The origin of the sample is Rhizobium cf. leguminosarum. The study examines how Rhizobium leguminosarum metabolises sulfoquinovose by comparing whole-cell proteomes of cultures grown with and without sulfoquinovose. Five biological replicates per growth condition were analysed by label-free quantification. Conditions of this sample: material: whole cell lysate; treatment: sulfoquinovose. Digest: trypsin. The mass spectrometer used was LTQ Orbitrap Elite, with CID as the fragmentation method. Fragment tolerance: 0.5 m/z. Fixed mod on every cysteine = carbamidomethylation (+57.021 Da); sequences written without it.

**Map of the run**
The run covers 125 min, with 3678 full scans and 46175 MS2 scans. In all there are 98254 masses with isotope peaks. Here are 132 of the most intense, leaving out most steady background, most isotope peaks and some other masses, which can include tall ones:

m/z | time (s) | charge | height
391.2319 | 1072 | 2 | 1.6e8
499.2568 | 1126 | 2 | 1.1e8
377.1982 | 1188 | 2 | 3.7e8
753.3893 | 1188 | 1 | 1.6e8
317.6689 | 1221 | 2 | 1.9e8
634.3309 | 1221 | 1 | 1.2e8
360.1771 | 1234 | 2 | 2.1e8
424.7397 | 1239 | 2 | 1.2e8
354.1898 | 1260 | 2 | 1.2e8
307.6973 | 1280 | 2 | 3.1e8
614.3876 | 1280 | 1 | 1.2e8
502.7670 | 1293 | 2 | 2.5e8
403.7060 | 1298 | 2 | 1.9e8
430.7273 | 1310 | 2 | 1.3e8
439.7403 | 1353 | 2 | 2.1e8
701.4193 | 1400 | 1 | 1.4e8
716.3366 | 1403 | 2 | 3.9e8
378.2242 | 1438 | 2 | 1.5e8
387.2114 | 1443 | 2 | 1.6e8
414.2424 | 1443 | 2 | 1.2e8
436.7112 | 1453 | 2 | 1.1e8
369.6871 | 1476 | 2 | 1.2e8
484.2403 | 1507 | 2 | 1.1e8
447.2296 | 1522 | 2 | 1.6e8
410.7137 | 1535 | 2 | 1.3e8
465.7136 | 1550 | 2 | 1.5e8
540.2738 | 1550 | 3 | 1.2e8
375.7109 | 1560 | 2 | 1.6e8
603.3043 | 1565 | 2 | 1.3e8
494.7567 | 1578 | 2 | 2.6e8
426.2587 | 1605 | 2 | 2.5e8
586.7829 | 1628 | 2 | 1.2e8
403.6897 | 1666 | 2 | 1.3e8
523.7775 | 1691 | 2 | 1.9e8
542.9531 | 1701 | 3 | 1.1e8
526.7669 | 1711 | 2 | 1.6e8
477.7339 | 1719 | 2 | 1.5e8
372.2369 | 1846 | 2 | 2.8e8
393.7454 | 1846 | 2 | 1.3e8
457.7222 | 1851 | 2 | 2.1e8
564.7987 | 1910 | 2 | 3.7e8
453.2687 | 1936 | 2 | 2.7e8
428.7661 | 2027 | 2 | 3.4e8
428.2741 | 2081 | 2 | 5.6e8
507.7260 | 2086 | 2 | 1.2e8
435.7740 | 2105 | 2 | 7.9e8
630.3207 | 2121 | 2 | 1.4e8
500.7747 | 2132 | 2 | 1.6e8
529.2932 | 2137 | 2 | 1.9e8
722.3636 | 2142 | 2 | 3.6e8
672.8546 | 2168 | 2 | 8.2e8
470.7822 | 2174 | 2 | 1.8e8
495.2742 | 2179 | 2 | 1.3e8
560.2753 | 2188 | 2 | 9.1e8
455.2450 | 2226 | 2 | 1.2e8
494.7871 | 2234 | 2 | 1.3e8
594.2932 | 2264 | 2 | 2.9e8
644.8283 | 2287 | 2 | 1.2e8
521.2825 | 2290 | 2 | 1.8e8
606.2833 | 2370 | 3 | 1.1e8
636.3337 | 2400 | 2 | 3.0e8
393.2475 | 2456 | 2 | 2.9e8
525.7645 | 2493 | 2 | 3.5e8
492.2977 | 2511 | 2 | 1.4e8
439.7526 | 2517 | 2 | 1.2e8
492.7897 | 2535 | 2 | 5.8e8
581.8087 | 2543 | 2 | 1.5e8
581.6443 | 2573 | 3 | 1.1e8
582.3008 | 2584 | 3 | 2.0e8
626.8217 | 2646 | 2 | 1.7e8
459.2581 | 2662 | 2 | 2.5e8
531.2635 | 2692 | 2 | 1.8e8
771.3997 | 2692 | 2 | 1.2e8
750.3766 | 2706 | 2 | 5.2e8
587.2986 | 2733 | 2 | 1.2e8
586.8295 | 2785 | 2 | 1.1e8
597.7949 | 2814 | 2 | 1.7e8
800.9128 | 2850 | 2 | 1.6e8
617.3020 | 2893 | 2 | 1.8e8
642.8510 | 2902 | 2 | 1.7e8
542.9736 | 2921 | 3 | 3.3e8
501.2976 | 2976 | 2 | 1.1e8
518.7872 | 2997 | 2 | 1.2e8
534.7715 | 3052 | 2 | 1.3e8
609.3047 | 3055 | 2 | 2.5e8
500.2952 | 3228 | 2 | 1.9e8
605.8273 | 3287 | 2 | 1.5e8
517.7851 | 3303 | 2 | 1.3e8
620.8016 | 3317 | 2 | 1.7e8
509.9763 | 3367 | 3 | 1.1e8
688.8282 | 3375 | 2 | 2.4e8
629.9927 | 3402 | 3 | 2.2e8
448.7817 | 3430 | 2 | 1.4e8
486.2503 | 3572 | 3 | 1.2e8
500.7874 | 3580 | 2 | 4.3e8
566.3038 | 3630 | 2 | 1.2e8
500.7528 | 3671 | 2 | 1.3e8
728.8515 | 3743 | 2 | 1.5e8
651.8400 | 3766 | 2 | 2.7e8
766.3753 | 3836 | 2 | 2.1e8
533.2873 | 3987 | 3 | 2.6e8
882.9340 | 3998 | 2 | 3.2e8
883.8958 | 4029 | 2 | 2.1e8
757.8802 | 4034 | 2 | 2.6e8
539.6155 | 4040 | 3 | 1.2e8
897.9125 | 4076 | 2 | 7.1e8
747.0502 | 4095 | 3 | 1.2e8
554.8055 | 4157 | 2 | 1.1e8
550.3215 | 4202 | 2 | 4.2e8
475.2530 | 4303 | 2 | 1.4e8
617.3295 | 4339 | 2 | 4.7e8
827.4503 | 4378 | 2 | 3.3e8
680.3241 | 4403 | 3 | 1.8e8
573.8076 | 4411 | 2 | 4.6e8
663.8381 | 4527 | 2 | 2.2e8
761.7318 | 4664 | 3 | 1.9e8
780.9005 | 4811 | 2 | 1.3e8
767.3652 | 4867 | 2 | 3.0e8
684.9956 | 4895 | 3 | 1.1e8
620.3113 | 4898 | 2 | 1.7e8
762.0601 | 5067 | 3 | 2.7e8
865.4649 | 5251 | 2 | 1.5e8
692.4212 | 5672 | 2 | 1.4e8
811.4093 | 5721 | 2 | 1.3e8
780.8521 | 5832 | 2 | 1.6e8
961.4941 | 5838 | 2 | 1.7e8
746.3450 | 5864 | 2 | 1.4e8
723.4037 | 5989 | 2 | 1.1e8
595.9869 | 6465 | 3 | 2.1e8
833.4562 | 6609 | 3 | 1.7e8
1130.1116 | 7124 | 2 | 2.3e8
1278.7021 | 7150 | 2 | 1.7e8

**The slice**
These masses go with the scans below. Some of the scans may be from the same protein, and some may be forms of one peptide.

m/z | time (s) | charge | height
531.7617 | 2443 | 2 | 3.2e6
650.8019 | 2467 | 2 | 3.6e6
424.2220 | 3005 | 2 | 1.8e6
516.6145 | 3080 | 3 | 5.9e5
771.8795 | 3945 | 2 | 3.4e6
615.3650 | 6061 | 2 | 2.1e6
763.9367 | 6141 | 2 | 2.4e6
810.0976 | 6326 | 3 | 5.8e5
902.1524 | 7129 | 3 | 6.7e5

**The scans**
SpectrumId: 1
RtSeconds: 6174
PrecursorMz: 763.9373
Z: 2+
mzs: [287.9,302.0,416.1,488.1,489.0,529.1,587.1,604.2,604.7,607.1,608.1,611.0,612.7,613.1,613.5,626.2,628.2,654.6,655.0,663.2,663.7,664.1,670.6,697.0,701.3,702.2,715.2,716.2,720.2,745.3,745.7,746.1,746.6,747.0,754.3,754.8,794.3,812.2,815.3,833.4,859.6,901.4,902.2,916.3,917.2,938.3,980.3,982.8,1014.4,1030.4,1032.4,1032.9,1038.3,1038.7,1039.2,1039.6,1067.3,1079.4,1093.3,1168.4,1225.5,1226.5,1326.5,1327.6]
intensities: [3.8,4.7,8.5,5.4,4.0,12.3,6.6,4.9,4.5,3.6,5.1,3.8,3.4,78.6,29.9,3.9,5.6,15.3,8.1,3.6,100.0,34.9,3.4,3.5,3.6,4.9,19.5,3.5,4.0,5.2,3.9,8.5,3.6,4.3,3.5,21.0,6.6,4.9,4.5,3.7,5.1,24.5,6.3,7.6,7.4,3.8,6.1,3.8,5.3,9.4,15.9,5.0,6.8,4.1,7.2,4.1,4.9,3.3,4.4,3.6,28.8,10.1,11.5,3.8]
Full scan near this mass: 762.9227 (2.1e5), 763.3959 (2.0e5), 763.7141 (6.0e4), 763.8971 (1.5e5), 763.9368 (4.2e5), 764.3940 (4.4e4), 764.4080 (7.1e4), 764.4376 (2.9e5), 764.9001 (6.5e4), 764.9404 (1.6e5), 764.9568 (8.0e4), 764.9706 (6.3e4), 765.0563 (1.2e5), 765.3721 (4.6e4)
Fragment ions: 287.9 y2 +LR | 416.1 y3 +Q | 529.1 y4 +L | 628.2 y5 +V | 715.2 y6 +S | 901.4 y7 +W | 1014.4 y8 +L | 1225.5 y10 +PN | 613.1 y10 2+ | 1326.5 y11 +T | 663.7 y11 2+ | 302.0 b3 +TVT | 626.2 b6 +PNL | 812.2 b7 +W | 654.6 y11-H2O 2+ | 608.1 b6-H2O | 794.3 b7-H2O | 980.3 b9-H2O | 754.8 prec-H2O 2+ | 716.2 y6 isotope | 902.2 y7 isotope | 1226.5 y10 isotope | 1327.6 y11 isotope
Candidate: TVTPNLWSVLQLR
Assignment confidence: 0.99
Protein: Methyltransferase type 11 (BA011_23900, A0A1B1CFD3, Rhizobium leguminosarum)

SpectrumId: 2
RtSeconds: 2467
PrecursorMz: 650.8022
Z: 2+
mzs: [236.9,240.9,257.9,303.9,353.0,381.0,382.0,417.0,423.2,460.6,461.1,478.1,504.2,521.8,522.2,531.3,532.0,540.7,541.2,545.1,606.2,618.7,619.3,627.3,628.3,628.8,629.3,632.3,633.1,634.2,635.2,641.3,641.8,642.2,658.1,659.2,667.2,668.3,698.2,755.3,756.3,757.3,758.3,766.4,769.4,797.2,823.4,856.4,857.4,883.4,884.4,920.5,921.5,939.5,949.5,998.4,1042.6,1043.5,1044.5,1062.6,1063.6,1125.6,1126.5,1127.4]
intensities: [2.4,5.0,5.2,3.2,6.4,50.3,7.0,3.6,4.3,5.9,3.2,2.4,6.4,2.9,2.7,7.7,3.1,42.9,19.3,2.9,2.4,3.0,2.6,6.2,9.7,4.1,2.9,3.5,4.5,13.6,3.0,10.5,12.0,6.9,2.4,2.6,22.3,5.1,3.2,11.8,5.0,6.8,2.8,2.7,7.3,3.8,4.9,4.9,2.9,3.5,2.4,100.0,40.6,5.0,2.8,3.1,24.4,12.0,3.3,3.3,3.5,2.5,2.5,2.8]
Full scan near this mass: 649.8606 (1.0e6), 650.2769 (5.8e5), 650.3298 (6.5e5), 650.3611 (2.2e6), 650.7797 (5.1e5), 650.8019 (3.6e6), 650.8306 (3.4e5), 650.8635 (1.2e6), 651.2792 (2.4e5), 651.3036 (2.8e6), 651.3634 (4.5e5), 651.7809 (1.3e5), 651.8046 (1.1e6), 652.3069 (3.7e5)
Fragment ions: 504.2 y4 | 667.2 y5 +Y | 766.4 y6 +V | 823.4 y7 +G | 920.5 y8 +P | 540.7 y9 2+ +C | 381.0 b3 +YGC | 478.1 b4 +P | 634.2 b6 +GV | 797.2 b7 +Y | 353.0 a3 | 606.2 a6 | 641.8 prec-H2O 2+ | 382.0 b3 isotope | 635.2 b6 isotope | 668.3 y5 isotope | 921.5 y8 isotope
Candidate: YGCPGVYSIER
Assignment confidence: 0.99
Protein: Methyltransferase type 11 (BA011_23900, A0A1B1CFD3, Rhizobium leguminosarum)

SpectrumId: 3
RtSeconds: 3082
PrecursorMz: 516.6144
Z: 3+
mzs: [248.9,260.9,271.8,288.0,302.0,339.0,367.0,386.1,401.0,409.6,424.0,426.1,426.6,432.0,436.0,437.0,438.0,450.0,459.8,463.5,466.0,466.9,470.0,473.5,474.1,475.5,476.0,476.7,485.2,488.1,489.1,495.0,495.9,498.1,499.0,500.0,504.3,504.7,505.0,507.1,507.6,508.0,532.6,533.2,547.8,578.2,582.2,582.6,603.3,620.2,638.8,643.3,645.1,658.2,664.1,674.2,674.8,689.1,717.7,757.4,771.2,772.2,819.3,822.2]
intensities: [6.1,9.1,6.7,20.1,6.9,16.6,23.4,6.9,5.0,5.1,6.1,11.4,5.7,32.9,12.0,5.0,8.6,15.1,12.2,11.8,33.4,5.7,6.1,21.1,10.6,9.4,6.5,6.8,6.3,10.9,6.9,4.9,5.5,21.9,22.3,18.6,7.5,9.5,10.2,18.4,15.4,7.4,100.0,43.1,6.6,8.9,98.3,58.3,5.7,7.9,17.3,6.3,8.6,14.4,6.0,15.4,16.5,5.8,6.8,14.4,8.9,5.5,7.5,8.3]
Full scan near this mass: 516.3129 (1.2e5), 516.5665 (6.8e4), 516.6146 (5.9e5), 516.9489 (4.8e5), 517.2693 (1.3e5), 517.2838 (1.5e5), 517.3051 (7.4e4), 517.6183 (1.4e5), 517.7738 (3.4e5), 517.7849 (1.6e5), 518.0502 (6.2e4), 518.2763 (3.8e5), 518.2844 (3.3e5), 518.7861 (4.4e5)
Fragment ions: 436.0 y3 +FNR | 507.1 y4 +A | 578.2 y5 +A | 822.2 y7 +PF | 475.5 y8 2+ +K | 532.6 y9 2+ +N | 582.2 y10 2+ +V | 638.8 y11 2+ +L | 674.8 y12 2+ +A | 450.0 y12 3+ | 367.0 b4-H2O | 466.0 b5-H2O | 437.0 y3 isotope | 466.9 b5-H2O isotope
Candidate: EAALVNKPFAAFNR
Assignment confidence: 0.99
Protein: Methyltransferase type 11 (BA011_23900, A0A1B1CFD3, Rhizobium leguminosarum)

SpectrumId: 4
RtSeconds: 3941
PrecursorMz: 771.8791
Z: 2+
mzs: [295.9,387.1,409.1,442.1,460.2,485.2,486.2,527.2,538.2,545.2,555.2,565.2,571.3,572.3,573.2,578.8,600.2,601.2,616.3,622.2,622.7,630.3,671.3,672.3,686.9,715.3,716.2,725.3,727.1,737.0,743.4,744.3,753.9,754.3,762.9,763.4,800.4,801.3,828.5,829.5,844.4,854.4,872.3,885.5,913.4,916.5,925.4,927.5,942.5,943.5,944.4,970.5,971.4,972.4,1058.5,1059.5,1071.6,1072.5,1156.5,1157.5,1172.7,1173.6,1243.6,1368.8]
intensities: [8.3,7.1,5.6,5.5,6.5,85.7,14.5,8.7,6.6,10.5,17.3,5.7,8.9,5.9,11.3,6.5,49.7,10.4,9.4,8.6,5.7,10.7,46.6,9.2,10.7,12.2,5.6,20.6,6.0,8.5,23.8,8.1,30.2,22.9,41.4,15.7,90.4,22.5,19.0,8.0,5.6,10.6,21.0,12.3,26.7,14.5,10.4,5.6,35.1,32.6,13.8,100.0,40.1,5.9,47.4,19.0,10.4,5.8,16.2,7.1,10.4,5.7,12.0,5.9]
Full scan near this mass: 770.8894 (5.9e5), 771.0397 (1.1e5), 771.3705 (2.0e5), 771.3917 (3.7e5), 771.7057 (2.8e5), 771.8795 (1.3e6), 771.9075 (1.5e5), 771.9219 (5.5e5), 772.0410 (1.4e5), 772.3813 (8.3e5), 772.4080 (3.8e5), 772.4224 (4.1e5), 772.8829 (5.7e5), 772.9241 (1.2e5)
Fragment ions: 485.2 y4 | 600.2 y5 +D | 671.3 y6 +A | 800.4 y7 +E | 913.4 y8 +I | 970.5 y9 +G | 1156.5 y10 +W | 578.8 y10 2+ | 1243.6 y11 +S | 622.2 y11 2+ | 686.9 y12 2+ +E | 387.1 b4 | 573.2 b5 +W | 630.3 b6 +G | 743.4 b7 +I | 872.3 b8 +E | 1058.5 b10 +AD | 1368.8 b13 +PNV | 555.2 b5-H2O | 725.3 b7-H2O | 854.4 b8-H2O | 925.4 b9-H2O | 545.2 a5 | 715.3 a7 | 844.4 a8 | 762.9 prec-H2O 2+ | 486.2 y4 isotope | 601.2 y5 isotope | 672.3 y6 isotope | 744.3 b7 isotope | 801.3 y7 isotope | 971.4 y9 isotope | 1059.5 b10 isotope | 1157.5 y10 isotope
Candidate: GIESWGIEADPNVR
Assignment confidence: 0.99
Protein: Methyltransferase type 11 (BA011_23900, A0A1B1CFD3, Rhizobium leguminosarum)

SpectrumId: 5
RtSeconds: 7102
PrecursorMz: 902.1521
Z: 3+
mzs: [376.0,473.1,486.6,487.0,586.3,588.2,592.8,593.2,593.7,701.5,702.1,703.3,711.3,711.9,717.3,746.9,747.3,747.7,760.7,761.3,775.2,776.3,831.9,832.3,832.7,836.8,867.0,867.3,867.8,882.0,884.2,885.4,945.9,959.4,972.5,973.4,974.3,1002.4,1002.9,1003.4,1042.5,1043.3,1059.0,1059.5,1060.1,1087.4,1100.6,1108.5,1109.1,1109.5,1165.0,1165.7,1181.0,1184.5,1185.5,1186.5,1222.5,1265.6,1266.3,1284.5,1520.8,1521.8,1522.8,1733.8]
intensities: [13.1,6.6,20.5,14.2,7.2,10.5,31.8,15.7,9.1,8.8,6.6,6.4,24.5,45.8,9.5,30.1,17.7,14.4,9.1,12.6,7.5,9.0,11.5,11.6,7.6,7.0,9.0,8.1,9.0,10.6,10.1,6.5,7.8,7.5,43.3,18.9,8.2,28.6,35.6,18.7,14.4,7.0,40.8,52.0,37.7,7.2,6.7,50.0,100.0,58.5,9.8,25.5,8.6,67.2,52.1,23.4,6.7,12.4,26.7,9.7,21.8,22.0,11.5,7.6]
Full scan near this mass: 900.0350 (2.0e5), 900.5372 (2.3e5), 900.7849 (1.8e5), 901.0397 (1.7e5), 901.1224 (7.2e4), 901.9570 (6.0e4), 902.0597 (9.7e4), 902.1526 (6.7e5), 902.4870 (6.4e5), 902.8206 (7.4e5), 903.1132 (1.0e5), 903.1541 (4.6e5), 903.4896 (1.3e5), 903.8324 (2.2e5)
Fragment ions: 473.1 y4 | 586.3 y5 +L | 717.3 y6 +M | 972.5 y9 +PSA | 487.0 y9 2+ | 1087.4 y10 +D | 1184.5 y11 +P | 592.8 y11 2+ | 775.2 y14 2+ +EHV | 832.3 y15 2+ +L | 945.9 y17 2+ +QV | 1002.9 y18 2+ +N | 1059.5 y19 2+ +L | 1109.1 y20 2+ +V | 1165.0 y21 2+ +I | 376.0 b3 +FDL | 701.5 b6 +IVL | 1042.5 b9 +NQV | 1284.5 b11 +LE | 711.9 b12 2+ +H | 1520.8 b13 +V | 761.3 b13 2+ | 867.0 b15 2+ +PD | 959.4 b17 2+ +PS | 1181.0 b21 2+ | 588.2 b5 or y16 3+ | 1265.6 b23 2+ or y12-H2O | 973.4 y9 isotope | 1043.3 b9 isotope | 1185.5 y11 isotope | 1521.8 b13 isotope
Candidate: FDLIVLNQVLEHVPDPSAMLQAVR
Assignment confidence: 0.99
Protein: Methyltransferase type 11 (BA011_23900, A0A1B1CFD3, Rhizobium leguminosarum)

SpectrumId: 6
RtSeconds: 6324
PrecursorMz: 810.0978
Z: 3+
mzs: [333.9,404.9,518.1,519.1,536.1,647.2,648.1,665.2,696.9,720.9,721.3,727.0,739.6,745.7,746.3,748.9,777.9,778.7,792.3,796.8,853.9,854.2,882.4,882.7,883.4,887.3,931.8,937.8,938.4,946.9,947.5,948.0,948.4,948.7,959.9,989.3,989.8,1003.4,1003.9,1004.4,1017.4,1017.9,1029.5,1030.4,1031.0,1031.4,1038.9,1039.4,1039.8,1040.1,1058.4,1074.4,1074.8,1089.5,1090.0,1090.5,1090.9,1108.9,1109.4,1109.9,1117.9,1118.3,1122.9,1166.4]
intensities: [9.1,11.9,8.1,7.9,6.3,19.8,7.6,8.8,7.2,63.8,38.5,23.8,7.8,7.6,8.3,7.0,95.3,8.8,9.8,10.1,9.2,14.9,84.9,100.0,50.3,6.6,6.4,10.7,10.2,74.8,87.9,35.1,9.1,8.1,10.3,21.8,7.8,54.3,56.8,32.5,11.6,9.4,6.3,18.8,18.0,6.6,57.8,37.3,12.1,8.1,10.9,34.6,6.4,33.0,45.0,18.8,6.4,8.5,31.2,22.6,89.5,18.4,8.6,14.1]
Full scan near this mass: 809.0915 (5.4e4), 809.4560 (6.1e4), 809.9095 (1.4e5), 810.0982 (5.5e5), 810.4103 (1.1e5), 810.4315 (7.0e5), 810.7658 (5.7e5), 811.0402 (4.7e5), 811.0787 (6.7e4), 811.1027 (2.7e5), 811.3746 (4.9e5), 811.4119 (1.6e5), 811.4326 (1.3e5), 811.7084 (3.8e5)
Fragment ions: 696.9 y14 2+ | 746.3 y15 2+ +V | 796.8 y16 2+ +T | 854.2 y17 2+ +D | 882.7 y18 2+ +G | 947.5 y19 2+ +E | 1003.9 y20 2+ +L | 1038.9 y21 2+ +A | 1090.0 y22 2+ +T | 727.0 y22 3+ | 536.1 b5 | 665.2 b6 +E | 938.4 b9 +GDT
Candidate: SYTALEGDTVASALIANGVHLLGR
Assignment confidence: 0.30
Could also be: SYTALEGDTVASALIANGVHLIGR (prob. 0.30); SYTALEGDTVASALIANGIHLVGR (prob. 0.30)
Protein: Sarcosine oxidase subunit alpha (HLI17_04525, A0A7Y2R1E5, Rhizobium laguerreae), if the peptide is right

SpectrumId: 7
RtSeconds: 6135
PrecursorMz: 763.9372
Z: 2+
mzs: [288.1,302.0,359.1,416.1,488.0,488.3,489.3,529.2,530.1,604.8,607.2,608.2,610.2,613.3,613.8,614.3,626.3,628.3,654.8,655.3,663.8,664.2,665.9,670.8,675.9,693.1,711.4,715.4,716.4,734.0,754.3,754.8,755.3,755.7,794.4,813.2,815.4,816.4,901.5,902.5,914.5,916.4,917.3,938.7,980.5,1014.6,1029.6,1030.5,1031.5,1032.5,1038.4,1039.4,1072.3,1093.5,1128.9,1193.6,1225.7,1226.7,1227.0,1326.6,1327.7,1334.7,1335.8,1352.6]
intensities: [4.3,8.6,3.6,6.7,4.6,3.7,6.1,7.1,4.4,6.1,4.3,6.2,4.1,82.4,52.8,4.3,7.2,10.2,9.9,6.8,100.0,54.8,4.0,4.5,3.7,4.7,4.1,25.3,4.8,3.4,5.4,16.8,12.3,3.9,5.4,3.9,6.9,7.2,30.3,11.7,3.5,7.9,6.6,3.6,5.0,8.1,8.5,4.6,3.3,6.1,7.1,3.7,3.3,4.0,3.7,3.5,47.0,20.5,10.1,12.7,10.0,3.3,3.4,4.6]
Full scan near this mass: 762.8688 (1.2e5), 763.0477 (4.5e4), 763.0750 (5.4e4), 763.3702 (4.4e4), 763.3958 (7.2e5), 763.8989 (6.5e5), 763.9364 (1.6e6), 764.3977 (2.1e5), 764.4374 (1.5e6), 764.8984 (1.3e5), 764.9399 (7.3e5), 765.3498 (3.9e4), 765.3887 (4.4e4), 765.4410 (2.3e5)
Same precursor as scan 1. Recurring here: scan 1's y5, y6, y7, y8, y10, y10 2+, y11 and y11 2+.
Fragment ions: 288.1 y2 +LR | 416.1 y3 +Q | 529.2 y4 +L | 628.3 y5 +V | 715.4 y6 +S | 901.5 y7 +W | 1014.6 y8 +L | 1225.7 y10 +PN | 613.3 y10 2+ | 1326.6 y11 +T | 663.8 y11 2+ | 302.0 b3 +TVT | 626.3 b6 +PNL | 1352.6 b12 | 654.8 y11-H2O 2+ | 794.4 b7-H2O | 980.5 b9-H2O | 1093.5 b10-H2O | 1334.7 b12-H2O | 754.8 prec-H2O 2+ | 716.4 y6 isotope | 902.5 y7 isotope | 1226.7 y10 isotope | 1327.7 y11 isotope
Candidate: TVTPNLWSVLQLR
Assignment confidence: 0.99
Protein: Methyltransferase type 11 (BA011_23900, A0A1B1CFD3, Rhizobium leguminosarum)

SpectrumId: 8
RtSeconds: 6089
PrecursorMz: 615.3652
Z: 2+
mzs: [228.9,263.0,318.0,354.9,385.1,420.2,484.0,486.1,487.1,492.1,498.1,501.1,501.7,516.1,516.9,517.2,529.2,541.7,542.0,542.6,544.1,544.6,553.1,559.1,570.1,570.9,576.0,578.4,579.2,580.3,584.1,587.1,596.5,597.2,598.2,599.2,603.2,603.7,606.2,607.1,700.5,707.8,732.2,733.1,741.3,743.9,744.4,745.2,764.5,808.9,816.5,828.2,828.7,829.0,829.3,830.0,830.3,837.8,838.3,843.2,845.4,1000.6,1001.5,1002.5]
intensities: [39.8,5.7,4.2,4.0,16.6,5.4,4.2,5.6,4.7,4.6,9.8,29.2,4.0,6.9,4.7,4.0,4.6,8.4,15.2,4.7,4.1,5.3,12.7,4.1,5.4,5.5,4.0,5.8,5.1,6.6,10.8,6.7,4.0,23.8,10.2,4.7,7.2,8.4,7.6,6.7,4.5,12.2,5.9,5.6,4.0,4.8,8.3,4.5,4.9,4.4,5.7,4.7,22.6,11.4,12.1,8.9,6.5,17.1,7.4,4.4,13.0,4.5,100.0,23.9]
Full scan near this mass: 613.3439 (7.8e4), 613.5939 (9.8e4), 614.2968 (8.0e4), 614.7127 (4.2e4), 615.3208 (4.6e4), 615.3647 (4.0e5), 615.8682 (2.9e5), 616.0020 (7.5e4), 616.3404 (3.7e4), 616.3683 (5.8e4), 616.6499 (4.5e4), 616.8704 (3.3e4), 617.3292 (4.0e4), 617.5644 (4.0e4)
Fragment ions: 228.9 y2 +PI | 385.1 y3 +R | 498.1 y4 +L | 597.2 y5 +V | 744.4 y6 +F | 486.1 b5 | 732.2 b7 +FV | 845.4 b8 +L | 1001.5 b9 +R | 501.1 b9 2+ | 580.3 y5-NH3 | 354.9 b4-H2O | 598.2 y5 isotope | 745.2 y6 isotope | 1002.5 b9 isotope
Candidate: GDSLLFVLRPI
Assignment confidence: 0.99
Protein: Methyltransferase type 11 (BA011_23900, A0A1B1CFD3, Rhizobium leguminosarum)

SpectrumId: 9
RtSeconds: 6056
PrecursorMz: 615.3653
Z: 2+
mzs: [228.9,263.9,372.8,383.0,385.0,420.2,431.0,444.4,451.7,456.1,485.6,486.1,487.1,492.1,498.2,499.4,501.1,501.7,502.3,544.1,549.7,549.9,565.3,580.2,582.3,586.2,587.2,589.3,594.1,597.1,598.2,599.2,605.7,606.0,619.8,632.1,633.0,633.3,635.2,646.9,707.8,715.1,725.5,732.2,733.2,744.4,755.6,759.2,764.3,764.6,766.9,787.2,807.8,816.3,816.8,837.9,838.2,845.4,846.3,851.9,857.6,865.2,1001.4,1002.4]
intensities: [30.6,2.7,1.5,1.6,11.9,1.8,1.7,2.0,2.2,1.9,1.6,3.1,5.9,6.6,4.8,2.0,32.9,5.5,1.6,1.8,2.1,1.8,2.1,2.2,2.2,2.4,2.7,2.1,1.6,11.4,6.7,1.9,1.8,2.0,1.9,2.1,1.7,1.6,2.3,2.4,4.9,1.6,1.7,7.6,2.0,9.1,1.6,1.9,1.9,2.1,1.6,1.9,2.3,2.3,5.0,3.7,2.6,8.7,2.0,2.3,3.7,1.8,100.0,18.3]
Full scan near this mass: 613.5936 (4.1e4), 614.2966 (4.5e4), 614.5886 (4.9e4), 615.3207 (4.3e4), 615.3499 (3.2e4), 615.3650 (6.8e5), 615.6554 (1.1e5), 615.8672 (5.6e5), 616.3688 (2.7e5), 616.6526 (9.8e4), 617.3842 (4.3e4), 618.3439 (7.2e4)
Same precursor as scan 8. Recurring here: scan 8's b8, b9, b9 2+, y2, y3, y4, y5 and y6.
Fragment ions: 228.9 y2 +PI | 385.0 y3 +R | 498.2 y4 +L | 597.1 y5 +V | 744.4 y6 +F | 486.1 b5 | 732.2 b7 +FV | 845.4 b8 +L | 1001.4 b9 +R | 501.1 b9 2+ | 580.2 y5-NH3 | 733.2 b7 isotope | 846.3 b8 isotope | 1002.4 b9 isotope
Candidate: GDSLLFVLRPI
Assignment confidence: 0.99
Protein: Methyltransferase type 11 (BA011_23900, A0A1B1CFD3, Rhizobium leguminosarum)

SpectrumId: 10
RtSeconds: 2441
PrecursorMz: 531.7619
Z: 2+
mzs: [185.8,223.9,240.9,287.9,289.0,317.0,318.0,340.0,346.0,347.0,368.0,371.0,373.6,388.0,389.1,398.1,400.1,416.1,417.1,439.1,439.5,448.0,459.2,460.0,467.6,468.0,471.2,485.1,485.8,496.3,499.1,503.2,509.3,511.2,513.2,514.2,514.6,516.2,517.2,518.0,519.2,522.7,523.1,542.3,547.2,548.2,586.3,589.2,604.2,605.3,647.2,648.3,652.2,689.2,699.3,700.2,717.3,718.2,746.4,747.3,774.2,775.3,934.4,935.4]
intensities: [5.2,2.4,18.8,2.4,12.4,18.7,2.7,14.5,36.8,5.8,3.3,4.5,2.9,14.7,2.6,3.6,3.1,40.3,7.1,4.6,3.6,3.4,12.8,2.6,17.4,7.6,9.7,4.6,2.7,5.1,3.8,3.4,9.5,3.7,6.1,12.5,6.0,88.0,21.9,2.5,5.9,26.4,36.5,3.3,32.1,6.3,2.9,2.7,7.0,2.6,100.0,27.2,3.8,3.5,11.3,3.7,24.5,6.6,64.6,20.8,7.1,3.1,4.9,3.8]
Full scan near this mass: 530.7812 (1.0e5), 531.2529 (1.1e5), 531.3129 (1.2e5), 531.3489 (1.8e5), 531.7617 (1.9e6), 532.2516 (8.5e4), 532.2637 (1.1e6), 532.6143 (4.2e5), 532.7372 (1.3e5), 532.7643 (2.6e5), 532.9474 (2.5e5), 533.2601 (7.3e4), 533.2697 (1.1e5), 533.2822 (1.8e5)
Fragment ions: 289.0 y2 +NR | 346.0 y3 +G | 459.2 y4 +L | 516.2 y5 +G | 647.2 y6 +M | 746.4 y7 +V | 373.6 y7 2+ | 439.1 y8 2+ +M | 934.4 y9 +G | 467.6 y9 2+ | 503.2 y10 2+ +A | 317.0 b4 | 416.1 b5 +V | 547.2 b6 +M | 604.2 b7 +G | 717.3 b8 +L | 774.2 b9 +G | 398.1 b5-H2O | 699.3 b8-H2O | 519.2 a6 | 523.1 prec-H2O 2+ | 417.1 b5 isotope | 517.2 y5 isotope | 548.2 b6 isotope | 605.3 b7 isotope | 648.3 y6 isotope | 700.2 b8-H2O isotope | 718.2 b8 isotope | 747.3 y7 isotope | 775.3 b9 isotope | 935.4 y9 isotope
Candidate: GAGMVMGLGNR
Assignment confidence: 0.99
Protein: Methyltransferase type 11 (BA011_23900, A0A1B1CFD3, Rhizobium leguminosarum)

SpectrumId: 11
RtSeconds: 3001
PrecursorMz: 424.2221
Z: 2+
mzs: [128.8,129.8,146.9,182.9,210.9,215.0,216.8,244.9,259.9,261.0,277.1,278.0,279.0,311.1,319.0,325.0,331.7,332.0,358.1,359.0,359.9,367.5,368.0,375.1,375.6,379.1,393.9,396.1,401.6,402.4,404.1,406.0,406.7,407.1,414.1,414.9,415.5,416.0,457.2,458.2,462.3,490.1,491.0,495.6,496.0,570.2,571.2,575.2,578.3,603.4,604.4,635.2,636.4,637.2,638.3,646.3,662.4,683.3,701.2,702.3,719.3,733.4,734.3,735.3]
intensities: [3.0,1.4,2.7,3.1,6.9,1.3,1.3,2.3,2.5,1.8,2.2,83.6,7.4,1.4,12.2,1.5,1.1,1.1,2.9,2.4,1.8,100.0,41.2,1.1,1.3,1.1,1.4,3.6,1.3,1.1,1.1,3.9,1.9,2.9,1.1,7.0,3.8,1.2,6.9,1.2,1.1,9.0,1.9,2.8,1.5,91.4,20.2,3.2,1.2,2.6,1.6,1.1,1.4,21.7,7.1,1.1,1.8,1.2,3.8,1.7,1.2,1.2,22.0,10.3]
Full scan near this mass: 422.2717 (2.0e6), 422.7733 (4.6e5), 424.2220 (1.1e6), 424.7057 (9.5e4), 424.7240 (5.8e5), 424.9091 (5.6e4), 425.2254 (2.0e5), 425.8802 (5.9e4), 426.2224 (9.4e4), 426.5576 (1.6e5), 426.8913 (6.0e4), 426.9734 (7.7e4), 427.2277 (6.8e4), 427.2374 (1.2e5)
Fragment ions: 146.9 y1 +K | 278.0 y2 +M | 490.1 y4 +PD | 637.2 y5 +F | 319.0 y5 2+ | 734.3 y6 +P | 367.5 y6 2+ | 210.9 b2 +LP | 358.1 b3 +F | 570.2 b5 +PD | 701.2 b6 +M | 259.9 y2-H2O | 491.0 y4 isotope | 571.2 b5 isotope | 638.3 y5 isotope | 702.3 b6 isotope | 735.3 y6 isotope
Candidate: LPFPDMK
Assignment confidence: 0.65
Could also be: IPFPDMK (prob. 0.30)
The I/L forms fit the peaks equally well.
Protein: Methyltransferase type 11 (BA011_23900, A0A1B1CFD3, Rhizobium leguminosarum)

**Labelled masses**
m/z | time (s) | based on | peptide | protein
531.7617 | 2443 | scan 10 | GAGMVMGLGNR | Methyltransferase type 11 (A0A1B1CFD3)
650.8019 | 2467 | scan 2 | YGCPGVYSIER | Methyltransferase type 11 (A0A1B1CFD3)
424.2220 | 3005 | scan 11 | LPFPDMK (I or L uncertain) | Methyltransferase type 11 (A0A1B1CFD3)
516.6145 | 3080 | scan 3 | EAALVNKPFAAFNR | Methyltransferase type 11 (A0A1B1CFD3)
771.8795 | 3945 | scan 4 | GIESWGIEADPNVR | Methyltransferase type 11 (A0A1B1CFD3)
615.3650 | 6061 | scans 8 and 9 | GDSLLFVLRPI | Methyltransferase type 11 (A0A1B1CFD3)
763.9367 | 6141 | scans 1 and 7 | TVTPNLWSVLQLR | Methyltransferase type 11 (A0A1B1CFD3)
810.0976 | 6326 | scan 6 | SYTALEGDTVASALIANGVHLLGR (only a guess) | Sarcosine oxidase subunit alpha (A0A7Y2R1E5), if the peptide is right
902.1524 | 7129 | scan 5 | FDLIVLNQVLEHVPDPSAMLQAVR | Methyltransferase type 11 (A0A1B1CFD3)

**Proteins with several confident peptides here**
- Scans 1, 2, 3, 4, 5, 7, 8, 9, 10 and 11: 8 peptides of Methyltransferase type 11 (BA011_23900, A0A1B1CFD3, Rhizobium leguminosarum). These scans cover residues 36-46, 85-98, 135-148, 166-196, 257-269, 312-322 and 330-340 of its 340 residues.